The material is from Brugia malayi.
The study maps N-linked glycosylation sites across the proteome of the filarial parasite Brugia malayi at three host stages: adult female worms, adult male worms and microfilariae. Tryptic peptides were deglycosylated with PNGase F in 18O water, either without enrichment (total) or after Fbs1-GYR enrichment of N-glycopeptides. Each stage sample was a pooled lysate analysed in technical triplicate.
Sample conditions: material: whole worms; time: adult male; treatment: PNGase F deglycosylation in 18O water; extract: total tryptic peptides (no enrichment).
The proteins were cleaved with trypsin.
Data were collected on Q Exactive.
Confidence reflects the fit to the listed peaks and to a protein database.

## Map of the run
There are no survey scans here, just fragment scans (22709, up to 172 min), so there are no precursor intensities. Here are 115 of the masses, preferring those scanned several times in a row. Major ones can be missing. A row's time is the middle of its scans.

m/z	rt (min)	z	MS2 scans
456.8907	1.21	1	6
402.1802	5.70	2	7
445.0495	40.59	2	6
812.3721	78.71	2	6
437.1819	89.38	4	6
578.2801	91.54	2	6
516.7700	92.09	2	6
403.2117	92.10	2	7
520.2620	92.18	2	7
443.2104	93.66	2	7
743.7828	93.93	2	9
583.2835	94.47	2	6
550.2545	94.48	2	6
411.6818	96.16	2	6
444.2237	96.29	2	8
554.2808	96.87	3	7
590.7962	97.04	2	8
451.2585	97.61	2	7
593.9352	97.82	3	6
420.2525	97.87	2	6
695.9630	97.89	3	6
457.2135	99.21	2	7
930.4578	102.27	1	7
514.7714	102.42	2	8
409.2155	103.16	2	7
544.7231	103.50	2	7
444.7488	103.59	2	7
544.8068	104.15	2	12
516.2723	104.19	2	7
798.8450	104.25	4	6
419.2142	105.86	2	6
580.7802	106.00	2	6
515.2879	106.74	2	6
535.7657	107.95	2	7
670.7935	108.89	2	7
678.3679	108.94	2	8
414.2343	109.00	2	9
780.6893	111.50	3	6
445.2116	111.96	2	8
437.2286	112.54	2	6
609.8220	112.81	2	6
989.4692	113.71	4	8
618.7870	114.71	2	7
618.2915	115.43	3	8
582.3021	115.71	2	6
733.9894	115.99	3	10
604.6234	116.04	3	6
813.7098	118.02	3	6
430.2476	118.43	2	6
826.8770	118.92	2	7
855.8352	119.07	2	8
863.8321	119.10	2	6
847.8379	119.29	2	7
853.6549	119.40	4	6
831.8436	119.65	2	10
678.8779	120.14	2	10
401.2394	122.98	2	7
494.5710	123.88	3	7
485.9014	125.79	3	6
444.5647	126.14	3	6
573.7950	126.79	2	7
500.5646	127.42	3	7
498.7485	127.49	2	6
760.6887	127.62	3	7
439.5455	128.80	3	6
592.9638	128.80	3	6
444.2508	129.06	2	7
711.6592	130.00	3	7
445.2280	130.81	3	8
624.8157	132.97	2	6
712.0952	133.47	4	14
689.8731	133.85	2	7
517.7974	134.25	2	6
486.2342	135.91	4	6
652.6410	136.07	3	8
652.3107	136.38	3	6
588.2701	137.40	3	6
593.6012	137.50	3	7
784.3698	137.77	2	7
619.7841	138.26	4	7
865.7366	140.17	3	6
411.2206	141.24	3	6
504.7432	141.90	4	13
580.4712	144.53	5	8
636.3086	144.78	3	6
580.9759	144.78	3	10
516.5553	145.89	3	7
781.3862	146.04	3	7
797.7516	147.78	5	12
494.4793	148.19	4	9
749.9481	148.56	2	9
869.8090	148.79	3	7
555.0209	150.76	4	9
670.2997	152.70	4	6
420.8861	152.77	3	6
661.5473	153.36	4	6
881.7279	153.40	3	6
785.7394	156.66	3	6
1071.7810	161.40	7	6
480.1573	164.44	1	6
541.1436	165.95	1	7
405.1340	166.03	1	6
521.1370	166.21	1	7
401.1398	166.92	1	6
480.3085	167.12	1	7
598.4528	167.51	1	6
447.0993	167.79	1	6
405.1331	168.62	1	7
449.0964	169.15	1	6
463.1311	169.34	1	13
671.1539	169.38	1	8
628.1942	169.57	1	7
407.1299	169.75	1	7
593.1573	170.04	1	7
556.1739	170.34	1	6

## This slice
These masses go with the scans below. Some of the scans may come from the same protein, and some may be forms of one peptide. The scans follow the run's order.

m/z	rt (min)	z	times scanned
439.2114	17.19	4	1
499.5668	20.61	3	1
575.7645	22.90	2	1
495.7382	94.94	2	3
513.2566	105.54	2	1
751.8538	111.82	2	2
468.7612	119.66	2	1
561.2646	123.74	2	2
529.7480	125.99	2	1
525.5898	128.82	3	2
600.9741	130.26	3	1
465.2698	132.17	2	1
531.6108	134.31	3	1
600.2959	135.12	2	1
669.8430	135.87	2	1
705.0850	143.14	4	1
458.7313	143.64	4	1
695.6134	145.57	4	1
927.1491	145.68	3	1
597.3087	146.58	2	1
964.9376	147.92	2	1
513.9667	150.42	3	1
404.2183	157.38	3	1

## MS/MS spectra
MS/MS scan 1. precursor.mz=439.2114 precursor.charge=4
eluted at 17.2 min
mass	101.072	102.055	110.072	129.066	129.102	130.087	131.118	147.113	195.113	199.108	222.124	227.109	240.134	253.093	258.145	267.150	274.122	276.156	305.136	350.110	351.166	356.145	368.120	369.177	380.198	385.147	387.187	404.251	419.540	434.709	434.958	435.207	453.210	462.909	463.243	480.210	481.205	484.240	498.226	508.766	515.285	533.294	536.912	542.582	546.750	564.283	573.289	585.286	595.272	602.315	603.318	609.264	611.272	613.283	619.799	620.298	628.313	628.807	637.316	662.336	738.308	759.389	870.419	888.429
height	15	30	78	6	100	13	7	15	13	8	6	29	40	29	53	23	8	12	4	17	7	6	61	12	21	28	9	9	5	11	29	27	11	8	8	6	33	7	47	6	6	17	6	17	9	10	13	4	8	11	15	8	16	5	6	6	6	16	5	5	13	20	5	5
Ions assigned: 147.113 [y1+ +K], 276.156 [y2+ +E], 404.251 [y3+ +K], 533.294 [y4+ +E], 267.150 [y4++], 662.336 [y5+ +E], 759.389 [y6+ +P], 380.198 [y6++], 888.429 [y7+ +E], 508.766 [y8++ +K], 573.289 [y9++ +E], 637.316 [y10++ +Q], 462.909 [y11+++ +I], 253.093 [b2+ +HD], 368.120 [b3+ +D], 481.205 [b4+ +I], 609.264 [b5+ +Q], 305.136 [b5++], 738.308 [b6+ +E], 498.226 [b8++ +KE], 546.750 [b9++ +P], 611.272 [b10++ +E], 129.102 [y1-H2O+], 130.087 [y1-NH3+], 258.145 [y2-H2O+], 515.285 [y4-H2O+], 870.419 [y7-H2O+], 564.283 [y9-H2O++], 628.313 [y10-H2O++], 628.807 [y10-NH3++], 350.110 [b3-H2O+], 453.210 [a4+], 434.709 [precursor-H2O++++], 434.958 [precursor-NH3++++], 356.145 [internal-EPE], 369.177 [internal-EKE-H2O], 387.187 [internal-EKE], 484.240 [internal-EKEP], 613.283 [internal-PEEKE], 101.072 [imm Q], 102.055 [imm E], 110.072 [imm H], 435.207 [precursor-NH3++++ isotope], 463.243 [y11+++ isotope]
Sequence: HDDIQEKEPEEKEK
How sure: near certain, 99%
Alternative assignments: none
From: Uncharacterized protein (Bm12386, A0A4E9F1V6)

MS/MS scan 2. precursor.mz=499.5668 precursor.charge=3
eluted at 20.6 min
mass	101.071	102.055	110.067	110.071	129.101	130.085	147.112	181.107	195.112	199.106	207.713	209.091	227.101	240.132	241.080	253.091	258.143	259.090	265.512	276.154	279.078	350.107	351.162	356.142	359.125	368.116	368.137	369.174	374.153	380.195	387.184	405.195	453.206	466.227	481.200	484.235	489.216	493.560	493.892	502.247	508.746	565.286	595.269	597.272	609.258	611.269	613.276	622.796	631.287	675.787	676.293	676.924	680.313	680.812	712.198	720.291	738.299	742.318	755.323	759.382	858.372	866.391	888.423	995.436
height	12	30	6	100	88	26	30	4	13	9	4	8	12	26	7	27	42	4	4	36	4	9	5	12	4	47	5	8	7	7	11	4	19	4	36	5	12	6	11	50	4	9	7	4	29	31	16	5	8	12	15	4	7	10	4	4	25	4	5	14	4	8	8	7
Against scan 1, this peptide measures about 257.14 Da lighter. The peaks in common include scan 1's b2+, b3+, b4+, b5+, b6+, b10++, y1+ and y2+. Moved by the same mass, divided by the ion's charge: scan 1's y5+ to 405.195 (y3+ here), y6+ to 502.247 (y4+ here), y7+ to 631.287 (y5+ here), y8++ to 380.195 (y6++ here), y10++ to 508.746 (y8++ here).
Ions assigned: 147.112 [y1+ +K], 276.154 [y2+ +E], 405.195 [y3+ +E], 502.247 [y4+ +P], 631.287 [y5+ +E], 759.382 [y6+ +K], 380.195 [y6++], 888.423 [y7+ +E], 508.746 [y8++ +Q], 565.286 [y9++ +I], 622.796 [y10++ +D], 680.313 [y11++ +D], 253.091 [b2+ +HD], 368.116 [b3+ +D], 481.200 [b4+ +I], 609.258 [b5+ +Q], 738.299 [b6+ +E], 866.391 [b7+ +K], 995.436 [b8+ +E], 611.269 [b10++ +PE], 675.787 [b11++ +E], 129.101 [y1-H2O+], 130.085 [y1-NH3+], 258.143 [y2-H2O+], 387.184 [y3-H2O+], 484.235 [y4-H2O+], 613.276 [y5-H2O+], 350.107 [b3-H2O+], 720.291 [b6-H2O+], 489.216 [b8-H2O++], 453.206 [a4+], 493.560 [precursor-H2O+++], 493.892 [precursor-NH3+++], 199.106 [internal-EP-CO], 209.091 [internal-EP-H2O], 227.101 [internal-EP], 241.080 [internal-EE-H2O], 259.090 [internal-EE], 356.142 [internal-EPE], 101.071 [imm Q], 102.055 [imm E], 110.071 [imm H], 676.293 [b11++ isotope], 680.812 [y11++ isotope]
Sequence: HDDIQEKEPEEK
How sure: near certain, 99%
Alternative assignments: none
From: Uncharacterized protein (Bm12386, A0A4E9F1V6)

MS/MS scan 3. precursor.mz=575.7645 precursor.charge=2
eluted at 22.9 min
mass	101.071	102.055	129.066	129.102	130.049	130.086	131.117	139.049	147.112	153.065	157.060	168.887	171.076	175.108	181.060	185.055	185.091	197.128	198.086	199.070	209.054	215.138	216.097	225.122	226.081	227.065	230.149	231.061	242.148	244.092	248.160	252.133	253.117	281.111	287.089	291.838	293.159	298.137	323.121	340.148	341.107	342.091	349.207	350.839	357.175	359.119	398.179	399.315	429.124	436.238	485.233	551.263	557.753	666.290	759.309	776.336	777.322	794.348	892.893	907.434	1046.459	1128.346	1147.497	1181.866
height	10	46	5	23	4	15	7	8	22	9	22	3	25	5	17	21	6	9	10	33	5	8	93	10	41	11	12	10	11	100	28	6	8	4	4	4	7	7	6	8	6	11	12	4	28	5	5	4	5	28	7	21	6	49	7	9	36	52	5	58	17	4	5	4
Ions assigned: 147.112 [y1+ +K], 248.160 [y2+ +T], 349.207 [y3+ +T], 436.238 [y4+ +S], 551.263 [y5+ +D], 666.290 [y6+ +D], 794.348 [y7+ +Q], 907.434 [y8+ +L], 244.092 [b2+ +NE], 357.175 [b3+ +L], 485.233 [b4+ +Q], 129.102 [y1-H2O+], 130.086 [y1-NH3+], 230.149 [y2-H2O+], 776.336 [y7-H2O+], 777.322 [y7-NH3+], 226.081 [b2-H2O+], 227.065 [b2-NH3+], 340.148 [b3-NH3+], 216.097 [a2+], 231.061 [internal-DD], 242.148 [internal-LQ], 359.119 [internal-QDD], 101.071 [imm Q], 102.055 [imm E]
Sequence: NELQDDSTTK
How sure: near certain, 99%
Alternative assignments: none
From: Uncharacterized protein (Bm12386, A0A4E9F1V6)

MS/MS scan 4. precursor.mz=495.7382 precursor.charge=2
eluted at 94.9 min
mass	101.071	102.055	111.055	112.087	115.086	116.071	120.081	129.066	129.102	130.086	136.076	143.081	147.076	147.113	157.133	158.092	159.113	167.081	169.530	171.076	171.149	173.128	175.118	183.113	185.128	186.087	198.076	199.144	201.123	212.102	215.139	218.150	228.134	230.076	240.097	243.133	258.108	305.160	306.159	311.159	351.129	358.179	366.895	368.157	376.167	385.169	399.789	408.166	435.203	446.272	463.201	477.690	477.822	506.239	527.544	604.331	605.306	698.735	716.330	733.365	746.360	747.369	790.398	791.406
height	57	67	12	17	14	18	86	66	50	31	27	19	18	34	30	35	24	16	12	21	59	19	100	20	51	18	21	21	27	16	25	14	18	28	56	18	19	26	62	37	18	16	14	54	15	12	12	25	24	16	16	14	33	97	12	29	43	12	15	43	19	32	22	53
Ions assigned: 175.118 [y1+ +R], 306.159 [y2+ +M], 435.203 [y3+ +E], 506.239 [y4+ +A], 605.306 [y5+ +V], 733.365 [y6+ +Q], 258.108 [b2+ +EQ], 158.092 [y1-NH3+], 240.097 [b2-H2O+], 368.157 [b3-H2O+], 102.055 [a1+], 101.071 [imm Q], 112.087 [imm R-NH3]
Sequence: EQQVAEMR
How sure: near certain, 99%
Alternative assignments: none
From: Moesin/ezrin/radixin homolog 1 (Bma-erm-1, A0A0K0J3J0)

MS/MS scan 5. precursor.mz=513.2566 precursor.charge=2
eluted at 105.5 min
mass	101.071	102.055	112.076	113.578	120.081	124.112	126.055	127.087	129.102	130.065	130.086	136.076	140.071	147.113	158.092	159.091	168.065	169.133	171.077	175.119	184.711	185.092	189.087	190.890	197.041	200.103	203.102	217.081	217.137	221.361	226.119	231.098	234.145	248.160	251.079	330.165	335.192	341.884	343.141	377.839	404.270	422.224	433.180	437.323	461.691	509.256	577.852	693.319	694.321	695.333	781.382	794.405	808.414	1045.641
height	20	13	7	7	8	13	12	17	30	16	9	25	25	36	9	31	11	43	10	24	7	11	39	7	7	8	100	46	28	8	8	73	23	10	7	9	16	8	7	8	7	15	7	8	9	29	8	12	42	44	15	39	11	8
Ions assigned: 147.113 [y1+ +K], 234.145 [y2+ +S], 335.192 [y3+ +T], 422.224 [y4+ +S], 509.256 [y5+ +S], 695.333 [y6+ +W], 794.405 [y7+ +V], 231.098 [b2+ +TE], 330.165 [b3+ +V], 129.102 [y1-H2O+], 130.086 [y1-NH3+], 203.102 [a2+], 171.077 [internal-ST-H2O], 189.087 [internal-ST], 102.055 [imm E], 159.091 [imm W]
Sequence: TEVWSSTSK via the M+1 peak
How sure: very likely, 90%
Alternative assignments: none
From: Uncharacterized protein (Bm12386, A0A4E9F1V6)

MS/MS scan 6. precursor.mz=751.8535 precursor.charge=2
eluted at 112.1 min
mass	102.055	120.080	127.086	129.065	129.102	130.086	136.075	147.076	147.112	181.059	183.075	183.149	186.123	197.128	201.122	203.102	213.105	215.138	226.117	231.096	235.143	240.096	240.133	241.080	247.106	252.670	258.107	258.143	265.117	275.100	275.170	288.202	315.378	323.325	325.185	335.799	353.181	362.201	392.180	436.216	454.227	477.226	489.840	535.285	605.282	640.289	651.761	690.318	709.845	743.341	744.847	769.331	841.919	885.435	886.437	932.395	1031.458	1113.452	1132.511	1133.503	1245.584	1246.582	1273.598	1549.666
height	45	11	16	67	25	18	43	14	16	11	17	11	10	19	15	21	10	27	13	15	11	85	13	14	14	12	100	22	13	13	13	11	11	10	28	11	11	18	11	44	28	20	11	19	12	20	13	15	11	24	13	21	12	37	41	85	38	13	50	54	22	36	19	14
Ions assigned: 147.112 [y1+ +K], 275.170 [y2+ +Q], 362.201 [y3+ +S], 477.226 [y4+ +D], 640.289 [y5+ +Y], 769.331 [y6+ +E], 932.395 [y7+ +Y], 1031.458 [y8+ +V], 1132.511 [y9+ +T], 1245.584 [y10+ +I], 258.107 [b2+ +EQ], 129.102 [y1-H2O+], 130.086 [y1-NH3+], 258.143 [y2-NH3+], 240.096 [b2-H2O+], 241.080 [b2-NH3+], 353.181 [b3-H2O+], 454.227 [b4-H2O+], 102.055 [a1+], 743.341 [precursor-NH3++], 197.128 [internal-IT-H2O], 201.122 [internal-TV], 215.138 [internal-IT], 392.180 [internal-VYE], 136.075 [imm Y]
Sequence: EQITVYEYDSQK
How sure: near certain, 99%
Alternative assignments: none
From: Uncharacterized protein (Bm12386, A0A4E9F1V6)

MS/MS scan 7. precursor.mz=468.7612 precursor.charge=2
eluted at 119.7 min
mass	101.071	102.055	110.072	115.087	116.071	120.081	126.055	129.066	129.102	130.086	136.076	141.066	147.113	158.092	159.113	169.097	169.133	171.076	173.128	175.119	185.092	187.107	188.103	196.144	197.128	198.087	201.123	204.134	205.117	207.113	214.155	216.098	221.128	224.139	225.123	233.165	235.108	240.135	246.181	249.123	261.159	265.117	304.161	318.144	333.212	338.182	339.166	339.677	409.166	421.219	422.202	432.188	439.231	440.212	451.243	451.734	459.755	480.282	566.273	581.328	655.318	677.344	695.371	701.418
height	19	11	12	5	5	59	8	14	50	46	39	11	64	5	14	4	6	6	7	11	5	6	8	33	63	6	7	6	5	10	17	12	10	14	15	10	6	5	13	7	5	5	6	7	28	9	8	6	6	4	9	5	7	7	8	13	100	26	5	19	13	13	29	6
Ions assigned: 147.113 [y1+ +K], 246.181 [y2+ +V], 333.212 [y3+ +S], 480.282 [y4+ +F], 581.328 [y5+ +T], 695.371 [y6+ +N], 129.102 [y1-H2O+], 130.086 [y1-NH3+], 339.677 [y6-NH3++], 224.139 [b2-H2O+], 225.123 [b2-NH3+], 338.182 [b3-H2O+], 339.166 [b3-NH3+], 439.231 [b4-H2O+], 440.212 [b4-NH3+], 101.071 [a1+], 214.155 [a2+], 459.755 [precursor-H2O++], 159.113 [internal-SV-CO], 169.097 [internal-SV-H2O], 187.107 [internal-SV], 188.103 [internal-NT-CO], 198.087 [internal-NT-H2O], 207.113 [internal-FS-CO], 216.098 [internal-NT], 221.128 [internal-TF-CO], 235.108 [internal-FS], 249.123 [internal-TF], 120.081 [imm F]
Sequence: QLNTFSVK
How sure: near certain, 99%
Alternative assignments: none
From: Moesin/ezrin/radixin homolog 1 (Bma-erm-1, A0A0K0J3J0)

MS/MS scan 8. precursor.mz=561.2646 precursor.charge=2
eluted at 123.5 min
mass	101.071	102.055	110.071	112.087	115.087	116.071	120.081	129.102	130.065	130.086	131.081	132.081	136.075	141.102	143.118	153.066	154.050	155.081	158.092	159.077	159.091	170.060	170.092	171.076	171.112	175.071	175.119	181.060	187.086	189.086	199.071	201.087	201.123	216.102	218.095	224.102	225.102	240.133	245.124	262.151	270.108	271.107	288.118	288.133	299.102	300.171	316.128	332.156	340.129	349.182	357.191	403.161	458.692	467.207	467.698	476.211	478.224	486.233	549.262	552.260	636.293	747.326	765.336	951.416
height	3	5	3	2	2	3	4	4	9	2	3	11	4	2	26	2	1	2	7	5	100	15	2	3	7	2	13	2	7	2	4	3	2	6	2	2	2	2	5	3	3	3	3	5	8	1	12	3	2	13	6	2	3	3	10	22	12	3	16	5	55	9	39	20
Ions assigned: 175.119 [y1+ +R], 262.151 [y2+ +S], 349.182 [y3+ +S], 478.224 [y4+ +E], 549.262 [y5+ +A], 636.293 [y6+ +S], 765.336 [y7+ +E], 951.416 [y8+ +W], 476.211 [y8++], 171.112 [b2+ +GL], 357.191 [b3+ +W], 486.233 [b4+ +E], 158.092 [y1-NH3+], 245.124 [y2-NH3+], 332.156 [y3-NH3+], 747.326 [y7-H2O+], 467.207 [y8-H2O++], 467.698 [y8-NH3++], 143.118 [a2+], 552.260 [precursor-H2O++], 131.081 [internal-SA-CO], 159.077 [internal-SA], 175.071 [internal-SS], 201.087 [internal-AE], 270.108 [internal-ESA-H2O], 288.118 [internal-ESA], 288.133 [internal-WE-CO], 300.171 [internal-LW], 316.128 [internal-WE], 403.161 [internal-WES], 102.055 [imm E], 112.087 [imm R-NH3], 159.091 [imm W]
Sequence: GLWESAESSR
How sure: near certain, 99%
Alternative assignments: none
From: Uncharacterized protein (Bm12386, A0A4E9F1V6)

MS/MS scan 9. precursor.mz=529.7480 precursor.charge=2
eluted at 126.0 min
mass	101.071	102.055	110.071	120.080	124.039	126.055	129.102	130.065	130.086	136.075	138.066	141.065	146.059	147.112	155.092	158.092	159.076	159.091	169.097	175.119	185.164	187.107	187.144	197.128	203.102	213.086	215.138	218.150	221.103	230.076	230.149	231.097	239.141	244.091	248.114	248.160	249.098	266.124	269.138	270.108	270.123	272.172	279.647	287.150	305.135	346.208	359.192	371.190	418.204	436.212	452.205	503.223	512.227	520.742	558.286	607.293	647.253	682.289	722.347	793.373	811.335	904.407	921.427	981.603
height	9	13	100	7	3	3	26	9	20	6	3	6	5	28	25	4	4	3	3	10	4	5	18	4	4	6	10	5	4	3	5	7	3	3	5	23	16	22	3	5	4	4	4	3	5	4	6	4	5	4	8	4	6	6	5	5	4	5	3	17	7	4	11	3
Ions assigned: 147.112 [y1+ +K], 248.160 [y2+ +T], 607.293 [y5+ +TEE], 793.373 [y6+ +W], 921.427 [y7+ +Q], 266.124 [b2+ +HQ], 452.205 [b3+ +W], 682.289 [b5+ +TE], 811.335 [b6+ +E], 129.102 [y1-H2O+], 130.086 [y1-NH3+], 230.149 [y2-H2O+], 359.192 [y3-H2O+], 904.407 [y7-NH3+], 248.114 [b2-H2O+], 249.098 [b2-NH3+], 520.742 [precursor-H2O++], 203.102 [internal-TE-CO], 213.086 [internal-TE-H2O], 231.097 [internal-TE], 101.071 [imm Q], 102.055 [imm E], 110.071 [imm H], 159.091 [imm W]
Sequence: HQWTEETK
How sure: near certain, 99%
Alternative assignments: none
From: Uncharacterized protein (Bm12386, A0A4E9F1V6)

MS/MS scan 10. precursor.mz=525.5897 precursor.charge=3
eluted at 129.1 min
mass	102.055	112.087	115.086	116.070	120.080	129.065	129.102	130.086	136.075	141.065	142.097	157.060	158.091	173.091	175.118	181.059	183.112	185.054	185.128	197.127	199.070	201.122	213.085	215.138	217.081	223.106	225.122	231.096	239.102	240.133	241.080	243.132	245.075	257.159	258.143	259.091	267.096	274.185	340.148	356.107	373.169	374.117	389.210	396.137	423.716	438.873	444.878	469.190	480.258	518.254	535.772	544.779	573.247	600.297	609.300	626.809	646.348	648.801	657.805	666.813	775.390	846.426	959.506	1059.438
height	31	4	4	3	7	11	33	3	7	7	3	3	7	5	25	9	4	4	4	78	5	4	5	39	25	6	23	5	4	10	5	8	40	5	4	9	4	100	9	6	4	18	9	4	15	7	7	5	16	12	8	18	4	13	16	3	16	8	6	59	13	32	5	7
Ions assigned: 175.118 [y1+ +R], 274.185 [y2+ +V], 389.210 [y3+ +D], 518.254 [y4+ +E], 646.348 [y5+ +K], 775.390 [y6+ +E], 846.426 [y7+ +A], 423.716 [y7++], 959.506 [y8+ +I], 480.258 [y8++], 544.779 [y9++ +E], 609.300 [y10++ +E], 666.813 [y11++ +D], 444.878 [y11+++], 243.132 [b2+ +EL], 158.091 [y1-NH3+], 257.159 [y2-NH3+], 535.772 [y9-H2O++], 600.297 [y10-H2O++], 657.805 [y11-H2O++], 225.122 [b2-H2O+], 340.148 [b3-H2O+], 469.190 [b4-H2O+], 102.055 [a1+], 215.138 [a2+], 185.128 [internal-IA], 217.081 [internal-DE-CO], 231.096 [internal-EE-CO], 240.133 [internal-EK-H2O], 241.080 [internal-EE-H2O], 245.075 [internal-DE], 258.143 [internal-EK], 259.091 [internal-EE], 356.107 [internal-DEE-H2O], 373.169 [internal-KED], 374.117 [internal-DEE], 112.087 [imm R-NH3]
Sequence: ELDEEIAEKEDVR
How sure: near certain, 99%
Alternative assignments: none
From: Uncharacterized protein (Bm12386, A0A4E9F1V6)

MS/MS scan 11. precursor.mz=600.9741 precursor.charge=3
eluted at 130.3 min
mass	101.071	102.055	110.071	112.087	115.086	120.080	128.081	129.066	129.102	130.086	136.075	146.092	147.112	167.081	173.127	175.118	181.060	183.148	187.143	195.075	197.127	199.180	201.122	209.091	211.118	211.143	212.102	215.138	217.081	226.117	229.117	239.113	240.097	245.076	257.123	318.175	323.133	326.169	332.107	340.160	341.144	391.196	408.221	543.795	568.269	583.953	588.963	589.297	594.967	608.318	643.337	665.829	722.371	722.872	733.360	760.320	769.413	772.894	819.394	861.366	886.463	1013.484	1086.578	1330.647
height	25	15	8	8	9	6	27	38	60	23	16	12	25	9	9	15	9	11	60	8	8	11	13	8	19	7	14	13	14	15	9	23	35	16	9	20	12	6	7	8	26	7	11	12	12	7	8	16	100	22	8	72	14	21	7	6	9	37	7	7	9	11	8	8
Ions assigned: 147.112 [y1+ +K], 318.175 [y3+ +GN], 643.337 [y6+ +PIN[Deamidated]], 886.463 [y8+ +SR], 1086.578 [y10+ +SL], 543.795 [y10++], 608.318 [y11++ +E], 1330.647 [y12+ +D], 665.829 [y12++], 722.371 [y13++ +I], 772.894 [y14++ +T], 257.123 [b2+ +QQ], 129.102 [y1-H2O+], 130.086 [y1-NH3+], 239.113 [b2-H2O+], 240.097 [b2-NH3+], 340.160 [b3-H2O+], 341.144 [b3-NH3+], 568.269 [b5-H2O+], 733.360 [b13-H2O++], 819.394 [b15-NH3++], 101.071 [a1+], 594.967 [precursor-H2O+++], 173.127 [internal-SL-CO], 183.148 [internal-PI-CO], 187.143 [internal-TI-CO], 197.127 [internal-TI-H2O], 201.122 [internal-SL], 211.143 [internal-PI], 215.138 [internal-TI], 217.081 [internal-ES], 229.117 [internal-ID], 245.076 [internal-DE], 326.169 [internal-PIN[Deamidated]], 332.107 [internal-DES], 102.055 [imm E], 112.087 [imm R-NH3], 722.872 [y13++ isotope]
Sequence: QQTIDESLSRPIN[Deamidated]GNK
How sure: very likely, 95%
Alternative assignments: none
From: Uncharacterized protein (Bm12386, A0A4E9F1V6)

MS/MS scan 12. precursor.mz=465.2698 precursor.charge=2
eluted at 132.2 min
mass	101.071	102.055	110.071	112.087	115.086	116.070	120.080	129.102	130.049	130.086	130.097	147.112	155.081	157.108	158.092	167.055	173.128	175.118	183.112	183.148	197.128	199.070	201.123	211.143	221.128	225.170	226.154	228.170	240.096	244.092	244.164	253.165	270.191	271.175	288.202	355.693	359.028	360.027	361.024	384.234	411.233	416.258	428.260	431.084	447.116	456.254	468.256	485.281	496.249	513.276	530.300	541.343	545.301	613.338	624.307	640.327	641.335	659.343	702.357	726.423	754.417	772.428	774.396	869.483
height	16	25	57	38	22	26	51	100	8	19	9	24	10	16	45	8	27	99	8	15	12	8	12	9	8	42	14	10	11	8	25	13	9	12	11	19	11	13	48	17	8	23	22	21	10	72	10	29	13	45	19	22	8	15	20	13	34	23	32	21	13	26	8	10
Ions assigned: 175.118 [y1+ +R], 288.202 [y2+ +L], 416.258 [y3+ +Q], 545.301 [y4+ +E], 659.343 [y5+ +N], 772.428 [y6+ +L], 270.191 [b2+ +RL], 384.234 [b3+ +N], 513.276 [b4+ +E], 641.335 [b5+ +Q], 754.417 [b6+ +L], 157.108 [y1-H2O+], 158.092 [y1-NH3+], 271.175 [y2-NH3+], 253.165 [b2-NH3+], 496.249 [b4-NH3+], 624.307 [b5-NH3+], 485.281 [a4+], 613.338 [a5+], 726.423 [a6+], 456.254 [precursor-NH3++], 101.071 [imm Q], 102.055 [imm E], 112.087 [imm R-NH3]
Sequence: RLNEQLR via the M+1 peak
How sure: near certain, 98%
Alternative assignments: none
From: Moesin/ezrin/radixin homolog 1 (Bma-erm-1, A0A0K0J3J0)

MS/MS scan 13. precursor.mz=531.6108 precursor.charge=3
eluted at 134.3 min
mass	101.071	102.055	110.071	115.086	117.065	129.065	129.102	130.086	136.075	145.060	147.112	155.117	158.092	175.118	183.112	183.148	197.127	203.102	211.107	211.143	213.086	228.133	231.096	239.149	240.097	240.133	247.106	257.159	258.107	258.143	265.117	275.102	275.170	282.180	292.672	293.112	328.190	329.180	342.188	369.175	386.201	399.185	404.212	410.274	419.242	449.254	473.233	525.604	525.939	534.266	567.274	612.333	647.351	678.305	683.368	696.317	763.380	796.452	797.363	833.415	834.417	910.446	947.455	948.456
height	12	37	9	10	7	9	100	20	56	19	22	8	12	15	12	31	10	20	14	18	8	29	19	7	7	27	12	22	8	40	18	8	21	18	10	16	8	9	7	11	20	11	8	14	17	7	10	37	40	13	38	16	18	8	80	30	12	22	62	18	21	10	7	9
Ions assigned: 147.112 [y1+ +K], 275.170 [y2+ +Q], 404.212 [y3+ +E], 567.274 [y4+ +Y], 696.317 [y5+ +E], 797.363 [y6+ +T], 399.185 [y6++], 910.446 [y7+ +L], 145.060 [b2+ +SG], 612.333 [b6+], 683.368 [b7+ +A], 342.188 [b7++], 796.452 [b8+ +L], 449.254 [b9++ +T], 129.102 [y1-H2O+], 130.086 [y1-NH3+], 257.159 [y2-H2O+], 258.143 [y2-NH3+], 386.201 [y3-H2O+], 678.305 [y5-H2O+], 117.065 [a2+], 525.604 [precursor-H2O+++], 183.148 [internal-PI-CO], 203.102 [internal-TE-CO], 211.143 [internal-PI], 213.086 [internal-TE-H2O], 231.096 [internal-TE], 240.097 [internal-EQ-H2O], 258.107 [internal-EQ], 265.117 [internal-EY-CO], 275.102 [internal-EY-H2O], 282.180 [internal-PIA], 293.112 [internal-EY], 410.274 [internal-KPIA], 101.071 [imm Q], 102.055 [imm E], 136.075 [imm Y], 525.939 [precursor-H2O+++ isotope]
Sequence: SGEKPIALTEYEQK
How sure: near certain, 99%
Alternative assignments: none
From: Uncharacterized protein (Bm12386, A0A4E9F1V6)

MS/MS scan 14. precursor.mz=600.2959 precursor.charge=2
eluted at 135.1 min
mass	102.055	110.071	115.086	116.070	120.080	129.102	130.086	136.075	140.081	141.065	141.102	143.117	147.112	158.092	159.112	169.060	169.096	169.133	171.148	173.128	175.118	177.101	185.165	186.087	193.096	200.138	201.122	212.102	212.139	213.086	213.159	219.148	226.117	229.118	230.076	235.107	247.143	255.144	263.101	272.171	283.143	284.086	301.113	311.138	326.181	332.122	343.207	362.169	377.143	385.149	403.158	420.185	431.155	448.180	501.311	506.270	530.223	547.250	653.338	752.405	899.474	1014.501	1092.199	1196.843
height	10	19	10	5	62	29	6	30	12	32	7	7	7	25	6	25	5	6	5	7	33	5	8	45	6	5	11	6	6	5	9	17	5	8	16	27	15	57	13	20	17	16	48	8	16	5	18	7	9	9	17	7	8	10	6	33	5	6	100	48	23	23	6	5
Ions assigned: 175.118 [y1+ +R], 272.171 [y2+ +P], 343.207 [y3+ +A], 506.270 [y4+ +Y], 653.338 [y5+ +F], 752.405 [y6+ +V], 899.474 [y7+ +F], 1014.501 [y8+ +D], 186.087 [b2+ +AN], 301.113 [b3+ +D], 448.180 [b4+ +F], 547.250 [b5+ +V], 255.144 [y2-NH3+], 326.181 [y3-NH3+], 169.060 [b2-NH3+], 284.086 [b3-NH3+], 431.155 [b4-NH3+], 530.223 [b5-NH3+], 158.092 [a2+], 420.185 [a4+], 141.102 [internal-AP-CO], 169.096 [internal-AP], 219.148 [internal-FV-CO], 230.076 [internal-ND], 235.107 [internal-YA], 247.143 [internal-FV], 263.101 [internal-DF], 283.143 [internal-FY-CO], 311.138 [internal-FY], 362.169 [internal-DFV], 377.143 [internal-NDF], 120.080 [imm F], 136.075 [imm Y]
Sequence: ANDFVFYAPR
How sure: near certain, 99%
Alternative assignments: none
From: Moesin/ezrin/radixin homolog 1 (Bma-erm-1, A0A0K0J3J0)

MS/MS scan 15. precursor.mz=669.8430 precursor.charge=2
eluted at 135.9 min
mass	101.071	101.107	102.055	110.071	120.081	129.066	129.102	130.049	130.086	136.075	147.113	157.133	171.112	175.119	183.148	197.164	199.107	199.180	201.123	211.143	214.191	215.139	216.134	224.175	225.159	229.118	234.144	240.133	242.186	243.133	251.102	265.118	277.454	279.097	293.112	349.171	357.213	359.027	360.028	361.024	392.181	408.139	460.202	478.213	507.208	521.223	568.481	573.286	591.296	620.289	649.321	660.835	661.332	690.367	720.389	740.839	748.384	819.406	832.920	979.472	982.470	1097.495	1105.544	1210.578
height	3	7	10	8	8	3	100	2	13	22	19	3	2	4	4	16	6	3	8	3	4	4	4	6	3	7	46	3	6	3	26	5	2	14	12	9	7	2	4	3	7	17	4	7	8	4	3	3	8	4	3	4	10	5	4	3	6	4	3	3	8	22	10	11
Ions assigned: 147.113 [y1+ +K], 234.144 [y2+ +S], 349.171 [y3+ +D], 478.213 [y4+ +E], 591.296 [y5+ +I], 690.367 [y6+ +V], 819.406 [y7+ +E], 982.470 [y8+ +Y], 1097.495 [y9+ +D], 1210.578 [y10+ +I], 242.186 [b2+ +KI], 357.213 [b3+ +D], 649.321 [b5+ +YE], 748.384 [b6+ +V], 1105.544 [b9+ +IED], 129.102 [y1-H2O+], 130.086 [y1-NH3+], 216.134 [y2-H2O+], 460.202 [y4-H2O+], 573.286 [y5-H2O+], 224.175 [b2-H2O+], 225.159 [b2-NH3+], 101.107 [a1+], 214.191 [a2+], 720.389 [a6+], 660.835 [precursor-H2O++], 661.332 [precursor-NH3++], 201.123 [internal-ID-CO], 215.139 [internal-IE-CO], 229.118 [internal-ID], 243.133 [internal-IE], 251.102 [internal-DY-CO], 265.118 [internal-YE-CO], 279.097 [internal-DY], 293.112 [internal-YE], 392.181 [internal-IDY], 408.139 [internal-DYE], 507.208 [internal-DYEV], 521.223 [internal-IDYE], 102.055 [imm E], 136.075 [imm Y]
Sequence: KIDYEVIEDSK
How sure: near certain, 99%
Alternative assignments: none
From: Uncharacterized protein (Bm12386, A0A4E9F1V6)

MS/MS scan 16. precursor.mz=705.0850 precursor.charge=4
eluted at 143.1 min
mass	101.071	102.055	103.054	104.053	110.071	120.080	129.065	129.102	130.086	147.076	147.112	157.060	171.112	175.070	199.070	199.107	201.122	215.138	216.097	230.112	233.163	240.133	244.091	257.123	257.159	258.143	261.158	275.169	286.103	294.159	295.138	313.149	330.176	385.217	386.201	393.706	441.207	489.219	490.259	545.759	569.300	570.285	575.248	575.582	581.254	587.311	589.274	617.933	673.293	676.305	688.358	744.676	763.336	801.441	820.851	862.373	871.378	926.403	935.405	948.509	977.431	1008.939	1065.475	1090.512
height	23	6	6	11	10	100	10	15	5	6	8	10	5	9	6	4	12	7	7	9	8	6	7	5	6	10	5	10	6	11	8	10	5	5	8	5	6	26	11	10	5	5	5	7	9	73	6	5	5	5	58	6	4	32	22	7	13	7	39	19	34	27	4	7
Ions assigned: 147.112 [y1+ +K], 275.169 [y2+ +Q], 490.259 [y4+ +SQ], 587.311 [y5+ +P], 294.159 [y5++], 688.358 [y6+ +T], 801.441 [y7+ +I], 948.509 [y8+ +F], 977.431 [b8+], 489.219 [b8++], 1090.512 [b9+ +I], 545.759 [b9++], 589.274 [b10++ +S], 676.305 [b12++ +SS], 763.336 [b14++ +SS], 820.851 [b15++ +D], 871.378 [b16++ +T], 581.254 [b16+++], 935.405 [b17++ +Q], 1008.939 [b18++ +F], 1065.475 [b19++ +I], 129.102 [y1-H2O+], 130.086 [y1-NH3+], 257.159 [y2-H2O+], 258.143 [y2-NH3+], 385.217 [y3-H2O+], 386.201 [y3-NH3+], 569.300 [y5-H2O+], 570.285 [y5-NH3+], 862.373 [b16-H2O++], 926.403 [b17-H2O++], 147.076 [internal-SS-CO], 157.060 [internal-SS-H2O], 171.112 [internal-TP-CO], 175.070 [internal-SS], 199.107 [internal-TP], 201.122 [internal-IS], 215.138 [internal-IT], 216.097 [internal-SQ], 230.112 [internal-TQ], 233.163 [internal-FI-CO], 257.123 [internal-QQ], 261.158 [internal-FI], 295.138 [internal-PSQ-H2O], 313.149 [internal-PSQ], 441.207 [internal-PSQQ], 101.071 [imm Q], 102.055 [imm E], 104.053 [imm M], 120.080 [imm F]
Sequence: KREESTMDISSSSSDTQFITPSQQK
How sure: near certain, 99%
Alternative assignments: none
From: Uncharacterized protein (Bm12386, A0A4E9F1V6)

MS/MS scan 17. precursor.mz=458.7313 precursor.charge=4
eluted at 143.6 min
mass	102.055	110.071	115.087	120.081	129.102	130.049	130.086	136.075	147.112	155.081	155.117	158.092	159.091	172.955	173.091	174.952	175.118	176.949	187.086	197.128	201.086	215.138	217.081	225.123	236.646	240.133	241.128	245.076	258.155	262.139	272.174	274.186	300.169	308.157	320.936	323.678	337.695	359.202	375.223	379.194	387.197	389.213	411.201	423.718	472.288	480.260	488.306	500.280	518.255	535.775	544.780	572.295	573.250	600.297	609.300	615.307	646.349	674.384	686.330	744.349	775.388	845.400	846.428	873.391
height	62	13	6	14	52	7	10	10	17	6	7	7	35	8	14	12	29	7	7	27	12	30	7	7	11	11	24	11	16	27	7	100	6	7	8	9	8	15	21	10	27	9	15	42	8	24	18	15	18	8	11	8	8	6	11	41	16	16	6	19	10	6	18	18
Relative to scan 10, this peptide measures about 257.15 Da heavier. The peaks in common include scan 10's y4+, y5+, y6+, y7+, y7++, y8++, y9++ and y10++. Moved by the same mass: that scan's b2+ to 500.280 (b4+ here).
Ions assigned: 175.118 [y1+ +R], 274.186 [y2+ +V], 389.213 [y3+ +D], 518.255 [y4+ +E], 646.349 [y5+ +K], 323.678 [y5++], 775.388 [y6+ +E], 846.428 [y7+ +A], 423.718 [y7++], 480.260 [y8++ +I], 544.780 [y9++ +E], 609.300 [y10++ +E], 258.155 [b2+ +TR], 387.197 [b3+ +E], 500.280 [b4+ +L], 615.307 [b5+ +D], 308.157 [b5++], 744.349 [b6+ +E], 873.391 [b7+ +E], 158.092 [y1-NH3+], 379.194 [y6-H2O++], 535.775 [y9-H2O++], 600.297 [y10-H2O++], 241.128 [b2-NH3+], 359.202 [a3+], 472.288 [a4+], 845.400 [a7+], 173.091 [internal-AE-CO], 201.086 [internal-AE], 217.081 [internal-DE-CO], 245.076 [internal-DE], 102.055 [imm E]
Sequence: TRELDEEIAEKEDVR
How sure: near certain, 99%
Alternative assignments: none
From: Uncharacterized protein (Bm12386, A0A4E9F1V6)

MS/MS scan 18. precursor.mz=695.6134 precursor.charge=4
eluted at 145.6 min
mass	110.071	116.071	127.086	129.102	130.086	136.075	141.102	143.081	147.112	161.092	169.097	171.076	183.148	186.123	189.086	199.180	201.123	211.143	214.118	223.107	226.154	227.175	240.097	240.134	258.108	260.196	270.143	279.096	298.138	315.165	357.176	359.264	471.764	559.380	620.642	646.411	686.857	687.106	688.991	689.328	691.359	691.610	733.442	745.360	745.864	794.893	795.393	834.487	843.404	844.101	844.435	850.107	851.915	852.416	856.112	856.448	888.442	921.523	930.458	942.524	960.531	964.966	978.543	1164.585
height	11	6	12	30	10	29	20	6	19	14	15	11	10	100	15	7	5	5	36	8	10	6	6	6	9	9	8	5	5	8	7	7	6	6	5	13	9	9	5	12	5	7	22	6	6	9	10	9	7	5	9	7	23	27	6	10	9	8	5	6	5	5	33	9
Ions assigned: 147.112 [y1+ +K], 260.196 [y2+ +I], 359.264 [y3+ +V], 559.380 [y5+ +TV], 646.411 [y6+ +S], 733.442 [y7+ +S], 834.487 [y8+ +T], 921.523 [y9+ +S], 978.543 [y10+ +G], 856.112 [y24+++], 214.118 [b2+ +NV], 315.165 [b3+ +T], 686.857 [b12++], 794.893 [b14++ +TD], 851.915 [b15++ +N], 129.102 [y1-H2O+], 130.086 [y1-NH3+], 960.531 [y10-H2O+], 298.138 [b3-NH3+], 843.404 [b15-NH3++], 964.966 [b18-NH3++], 186.123 [a2+], 691.359 [precursor-NH3++++], 161.092 [internal-TS-CO], 171.076 [internal-TS-H2O], 183.148 [internal-PI-CO], 189.086 [internal-TS], 201.123 [internal-VT], 211.143 [internal-PI], 226.154 [internal-KP], 279.096 [internal-YD], 136.075 [imm Y], 691.610 [precursor-NH3++++ isotope], 795.393 [b14++ isotope], 852.416 [b15++ isotope], 856.448 [y24+++ isotope]
Sequence: NVTSYDEKPKPITDNVGSTSSTVVIK
How sure: near certain, 99%
Alternative assignments: none
From: Uncharacterized protein (Bm12386, A0A4E9F1V6)

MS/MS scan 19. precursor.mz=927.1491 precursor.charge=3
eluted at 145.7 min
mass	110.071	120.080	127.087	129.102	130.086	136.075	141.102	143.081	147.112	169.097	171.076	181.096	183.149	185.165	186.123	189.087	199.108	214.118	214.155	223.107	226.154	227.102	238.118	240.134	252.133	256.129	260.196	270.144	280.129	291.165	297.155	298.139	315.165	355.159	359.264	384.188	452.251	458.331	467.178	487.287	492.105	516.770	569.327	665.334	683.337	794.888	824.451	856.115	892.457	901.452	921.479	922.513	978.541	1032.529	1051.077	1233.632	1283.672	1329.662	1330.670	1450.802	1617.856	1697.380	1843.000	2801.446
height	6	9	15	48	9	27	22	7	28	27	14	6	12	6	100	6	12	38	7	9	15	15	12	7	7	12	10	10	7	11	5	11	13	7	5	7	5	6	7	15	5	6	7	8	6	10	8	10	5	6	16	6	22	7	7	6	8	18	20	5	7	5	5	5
The same neutral mass as scan 18, at another charge and at about the same time. The peaks in common include scan 18's b2+, b3+, b14++, y1+, y2+, y3+, y10+ and y24+++.
Ions assigned: 147.112 [y1+ +K], 260.196 [y2+ +I], 359.264 [y3+ +V], 458.331 [y4+ +V], 978.541 [y10+], 1617.856 [y16+], 1843.000 [y18+ +PK], 1283.672 [y24++], 856.115 [y24+++], 214.118 [b2+ +NV], 315.165 [b3+ +T], 794.888 [b14++], 901.452 [b16++ +NV], 129.102 [y1-H2O+], 130.086 [y1-NH3+], 297.155 [b3-H2O+], 298.139 [b3-NH3+], 384.188 [b4-H2O+], 186.123 [a2+], 921.479 [precursor-NH3+++], 171.076 [internal-TS-H2O], 189.087 [internal-TS], 226.154 [internal-KP], 467.178 [internal-TSYD], 136.075 [imm Y]
Sequence: NVTSYDEKPKPITDNVGSTSSTVVIK
How sure: very likely, 90%
Alternative assignments: none
From: Uncharacterized protein (Bm12386, A0A4E9F1V6)

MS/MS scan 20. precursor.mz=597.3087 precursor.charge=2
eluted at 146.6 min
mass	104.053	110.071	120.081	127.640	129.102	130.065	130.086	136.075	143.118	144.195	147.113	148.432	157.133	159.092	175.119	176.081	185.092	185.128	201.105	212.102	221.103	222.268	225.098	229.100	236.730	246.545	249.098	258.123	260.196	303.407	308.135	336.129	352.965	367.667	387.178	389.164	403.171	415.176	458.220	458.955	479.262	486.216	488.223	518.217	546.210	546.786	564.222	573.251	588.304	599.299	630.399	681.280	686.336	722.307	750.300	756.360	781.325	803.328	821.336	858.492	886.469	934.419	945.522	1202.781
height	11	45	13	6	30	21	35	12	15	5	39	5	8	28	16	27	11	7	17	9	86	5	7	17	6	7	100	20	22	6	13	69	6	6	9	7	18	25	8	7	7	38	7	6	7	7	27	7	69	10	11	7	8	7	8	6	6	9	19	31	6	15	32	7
Ions assigned: 147.113 [y1+ +K], 260.196 [y2+ +I], 630.399 [y5+ +WAI], 858.492 [y7+ +PM], 945.522 [y8+ +S], 249.098 [b2+ +[Gln->pyro-Glu]-QH], 336.129 [b3+ +S], 564.222 [b5+ +PM], 750.300 [b6+ +W], 821.336 [b7+ +A], 934.419 [b8+ +I], 129.102 [y1-H2O+], 130.086 [y1-NH3+], 415.176 [b4-H2O+], 546.210 [b5-H2O+], 803.328 [b7-H2O+], 221.103 [a2+], 308.135 [a3+], 722.307 [a6+], 588.304 [precursor-H2O++], 157.133 [internal-AI-CO], 185.092 [internal-SP], 185.128 [internal-AI], 201.105 [internal-PM-CO], 225.098 [internal-HS], 229.100 [internal-PM], 258.123 [internal-WA], 389.164 [internal-MWA], 486.216 [internal-PMWA], 599.299 [internal-PMWAI], 104.053 [imm M], 110.071 [imm H], 159.092 [imm W]
Sequence: [Gln->pyro-Glu]-QHSPMWAIIK
How sure: near certain, 99%
Alternative assignments: none
From: Uncharacterized protein (Bm12386, A0A4E9F1V6)

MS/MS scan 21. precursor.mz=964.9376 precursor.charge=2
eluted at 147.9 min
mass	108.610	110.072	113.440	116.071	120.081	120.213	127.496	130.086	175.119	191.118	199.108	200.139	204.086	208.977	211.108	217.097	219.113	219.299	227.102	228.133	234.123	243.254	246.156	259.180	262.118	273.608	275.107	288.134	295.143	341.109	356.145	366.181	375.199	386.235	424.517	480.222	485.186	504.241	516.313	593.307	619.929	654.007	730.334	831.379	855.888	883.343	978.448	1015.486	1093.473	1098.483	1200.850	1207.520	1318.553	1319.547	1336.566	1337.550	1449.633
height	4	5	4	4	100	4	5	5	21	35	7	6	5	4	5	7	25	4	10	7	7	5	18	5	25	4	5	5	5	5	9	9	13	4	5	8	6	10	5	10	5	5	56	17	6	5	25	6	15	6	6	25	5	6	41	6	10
Ions assigned: 175.119 [y1+ +R], 246.156 [y2+ +A], 375.199 [y3+ +E], 504.241 [y4+ +E], 730.334 [y6+ +PE], 831.379 [y7+ +T], 978.448 [y8+ +F], 1093.473 [y9+ +D], 1207.520 [y10+ +N], 1336.566 [y11+ +E], 1449.633 [y12+ +I], 855.888 [y14++ +FN], 219.113 [b2+ +AF], 366.181 [b3+ +F], 480.222 [b4+ +N], 593.307 [b5+ +I], 1098.483 [b9+], 1318.553 [y11-H2O+], 1319.547 [y11-NH3+], 191.118 [a2+], 199.108 [internal-TP], 200.139 [internal-NI-CO], 227.102 [internal-PE], 228.133 [internal-NI], 234.123 [internal-FN-CO], 262.118 [internal-FN], 295.143 [internal-FF], 356.145 [internal-PEE], 485.186 [internal-PEEE], 120.081 [imm F]
Sequence: AFFNIENDFTPEEEAR
How sure: near certain, 99%
Alternative assignments: none
From: Skp1-related protein (Bm6609, A0A4E9F121)

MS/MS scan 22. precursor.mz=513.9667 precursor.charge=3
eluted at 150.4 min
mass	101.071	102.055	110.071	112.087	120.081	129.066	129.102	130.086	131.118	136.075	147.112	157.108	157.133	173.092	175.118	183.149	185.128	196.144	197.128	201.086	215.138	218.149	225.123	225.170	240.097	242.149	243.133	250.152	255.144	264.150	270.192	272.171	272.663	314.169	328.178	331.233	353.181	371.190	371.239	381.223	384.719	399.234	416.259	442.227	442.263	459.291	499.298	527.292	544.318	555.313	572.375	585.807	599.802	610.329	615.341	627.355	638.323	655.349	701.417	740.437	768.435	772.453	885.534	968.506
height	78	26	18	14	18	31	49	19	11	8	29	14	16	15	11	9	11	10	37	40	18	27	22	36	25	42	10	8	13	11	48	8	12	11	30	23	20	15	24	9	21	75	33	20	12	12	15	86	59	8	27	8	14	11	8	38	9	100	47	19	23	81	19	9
Ions assigned: 147.112 [y1+ +K], 218.149 [y2+ +A], 331.233 [y3+ +I], 459.291 [y4+ +Q], 572.375 [y5+ +L], 701.417 [y6+ +E], 772.453 [y7+ +A], 885.534 [y8+ +L], 270.192 [b2+ +RL], 399.234 [b3+ +E], 527.292 [b4+ +Q], 264.150 [b4++], 655.349 [b5+ +Q], 328.178 [b5++], 768.435 [b6+ +L], 384.719 [b6++], 968.506 [b8+ +AE], 129.102 [y1-H2O+], 130.086 [y1-NH3+], 442.263 [y4-NH3+], 381.223 [b3-H2O+], 255.144 [b4-H2O++], 638.323 [b5-NH3+], 371.239 [a3+], 499.298 [a4+], 627.355 [a5+], 740.437 [a6+], 157.133 [internal-LA-CO], 173.092 [internal-AE-CO], 185.128 [internal-LA], 201.086 [internal-AE], 215.138 [internal-LE-CO], 225.123 [internal-LE-H2O], 242.149 [internal-QL], 243.133 [internal-LE], 314.169 [internal-LAE], 353.181 [internal-LEQ-H2O], 371.190 [internal-LEQ], 442.227 [internal-QLAE], 101.071 [imm Q], 102.055 [imm E], 112.087 [imm R-NH3]
Sequence: RLEQQLAELQIAK
How sure: near certain, 99%
Alternative assignments: none
From: Moesin/ezrin/radixin homolog 1 (Bma-erm-1, A0A0K0J3J0)

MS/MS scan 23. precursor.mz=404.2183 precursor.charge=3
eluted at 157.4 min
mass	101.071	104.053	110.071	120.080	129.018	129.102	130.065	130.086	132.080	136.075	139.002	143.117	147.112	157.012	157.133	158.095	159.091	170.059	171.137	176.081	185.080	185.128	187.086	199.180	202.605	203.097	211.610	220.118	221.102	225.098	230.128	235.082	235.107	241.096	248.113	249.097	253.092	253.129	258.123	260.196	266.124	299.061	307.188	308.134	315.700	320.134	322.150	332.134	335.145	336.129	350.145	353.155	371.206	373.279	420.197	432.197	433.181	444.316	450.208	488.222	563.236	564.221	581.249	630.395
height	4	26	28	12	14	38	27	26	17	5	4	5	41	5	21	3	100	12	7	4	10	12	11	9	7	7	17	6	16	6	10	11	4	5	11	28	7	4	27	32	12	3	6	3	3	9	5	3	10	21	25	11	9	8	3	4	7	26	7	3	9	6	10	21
Compared with scan 20, the neutral mass is about 17.03 Da heavier. Recurring here: that scan's y1+, y2+ and y5+. Shifted by that mass: that scan's b2+ to 266.124, b3+ to 353.155, b5+ to 581.249.
Ions assigned: 147.112 [y1+ +K], 260.196 [y2+ +I], 373.279 [y3+ +I], 444.316 [y4+ +A], 630.395 [y5+ +W], 315.700 [y5++], 266.124 [b2+ +QH], 353.155 [b3+ +S], 450.208 [b4+ +P], 581.249 [b5+ +M], 129.102 [y1-H2O+], 130.086 [y1-NH3+], 307.188 [y5-NH3++], 248.113 [b2-H2O+], 249.097 [b2-NH3+], 335.145 [b3-H2O+], 336.129 [b3-NH3+], 432.197 [b4-H2O+], 433.181 [b4-NH3+], 563.236 [b5-H2O+], 564.221 [b5-NH3+], 101.071 [a1+], 157.133 [internal-AI-CO], 185.128 [internal-AI], 225.098 [internal-HS], 230.128 [internal-WA-CO], 258.123 [internal-WA], 322.150 [internal-HSP], 371.206 [internal-WAI], 104.053 [imm M], 110.071 [imm H], 159.091 [imm W]
Sequence: QHSPMWAIIK
How sure: near certain, 99%
Alternative assignments: none
From: Uncharacterized protein (Bm12386, A0A4E9F1V6)

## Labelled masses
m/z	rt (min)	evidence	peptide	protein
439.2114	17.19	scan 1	HDDIQEKEPEEKEK	Uncharacterized protein (A0A4E9F1V6)
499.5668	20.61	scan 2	HDDIQEKEPEEK	Uncharacterized protein (A0A4E9F1V6)
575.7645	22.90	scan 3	NELQDDSTTK	Uncharacterized protein (A0A4E9F1V6)
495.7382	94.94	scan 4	EQQVAEMR	Bma-erm-1
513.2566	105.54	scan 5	TEVWSSTSK via the M+1 peak	Uncharacterized protein (A0A4E9F1V6)
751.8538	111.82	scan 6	EQITVYEYDSQK	Uncharacterized protein (A0A4E9F1V6)
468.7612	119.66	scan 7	QLNTFSVK	Bma-erm-1
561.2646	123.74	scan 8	GLWESAESSR	Uncharacterized protein (A0A4E9F1V6)
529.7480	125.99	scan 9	HQWTEETK	Uncharacterized protein (A0A4E9F1V6)
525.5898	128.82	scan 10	ELDEEIAEKEDVR	Uncharacterized protein (A0A4E9F1V6)
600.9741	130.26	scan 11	QQTIDESLSRPIN[Deamidated]GNK	Uncharacterized protein (A0A4E9F1V6)
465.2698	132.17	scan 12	RLNEQLR via the M+1 peak	Bma-erm-1
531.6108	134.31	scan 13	SGEKPIALTEYEQK	Uncharacterized protein (A0A4E9F1V6)
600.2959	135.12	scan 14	ANDFVFYAPR	Bma-erm-1
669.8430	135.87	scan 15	KIDYEVIEDSK	Uncharacterized protein (A0A4E9F1V6)
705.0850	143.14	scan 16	KREESTMDISSSSSDTQFITPSQQK	Uncharacterized protein (A0A4E9F1V6)
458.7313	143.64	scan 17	TRELDEEIAEKEDVR	Uncharacterized protein (A0A4E9F1V6)
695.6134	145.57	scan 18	NVTSYDEKPKPITDNVGSTSSTVVIK	Uncharacterized protein (A0A4E9F1V6)
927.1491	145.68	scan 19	NVTSYDEKPKPITDNVGSTSSTVVIK	Uncharacterized protein (A0A4E9F1V6)
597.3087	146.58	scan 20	[Gln->pyro-Glu]-QHSPMWAIIK	Uncharacterized protein (A0A4E9F1V6)
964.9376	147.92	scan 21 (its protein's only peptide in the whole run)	AFFNIENDFTPEEEAR	Skp1-related protein (A0A4E9F121) (rests on one peptide)
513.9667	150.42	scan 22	RLEQQLAELQIAK	Bma-erm-1
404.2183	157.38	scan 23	QHSPMWAIIK	Uncharacterized protein (A0A4E9F1V6)

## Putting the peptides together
- Scans 1, 2, 3, 5, 6, 8, 9, 10, 11, 13, 15, 16, 17, 18, 19, 20 and 23: 15 peptides of Uncharacterized protein (Bm12386, A0A4E9F1V6). These scans cover residues 308-323, 355-365, 369-378, 384-420, 425-438, 448-464, 489-498, 520-545, 576-600 and 604-617 of its 1301 residues.
- Scans 4, 7, 12, 14 and 22: 5 peptides of Moesin/ezrin/radixin homolog 1 (Bma-erm-1, A0A0K0J3J0). These scans cover residues 265-274, 368-380, 392-398, 419-426 and 457-464 of its 566 residues.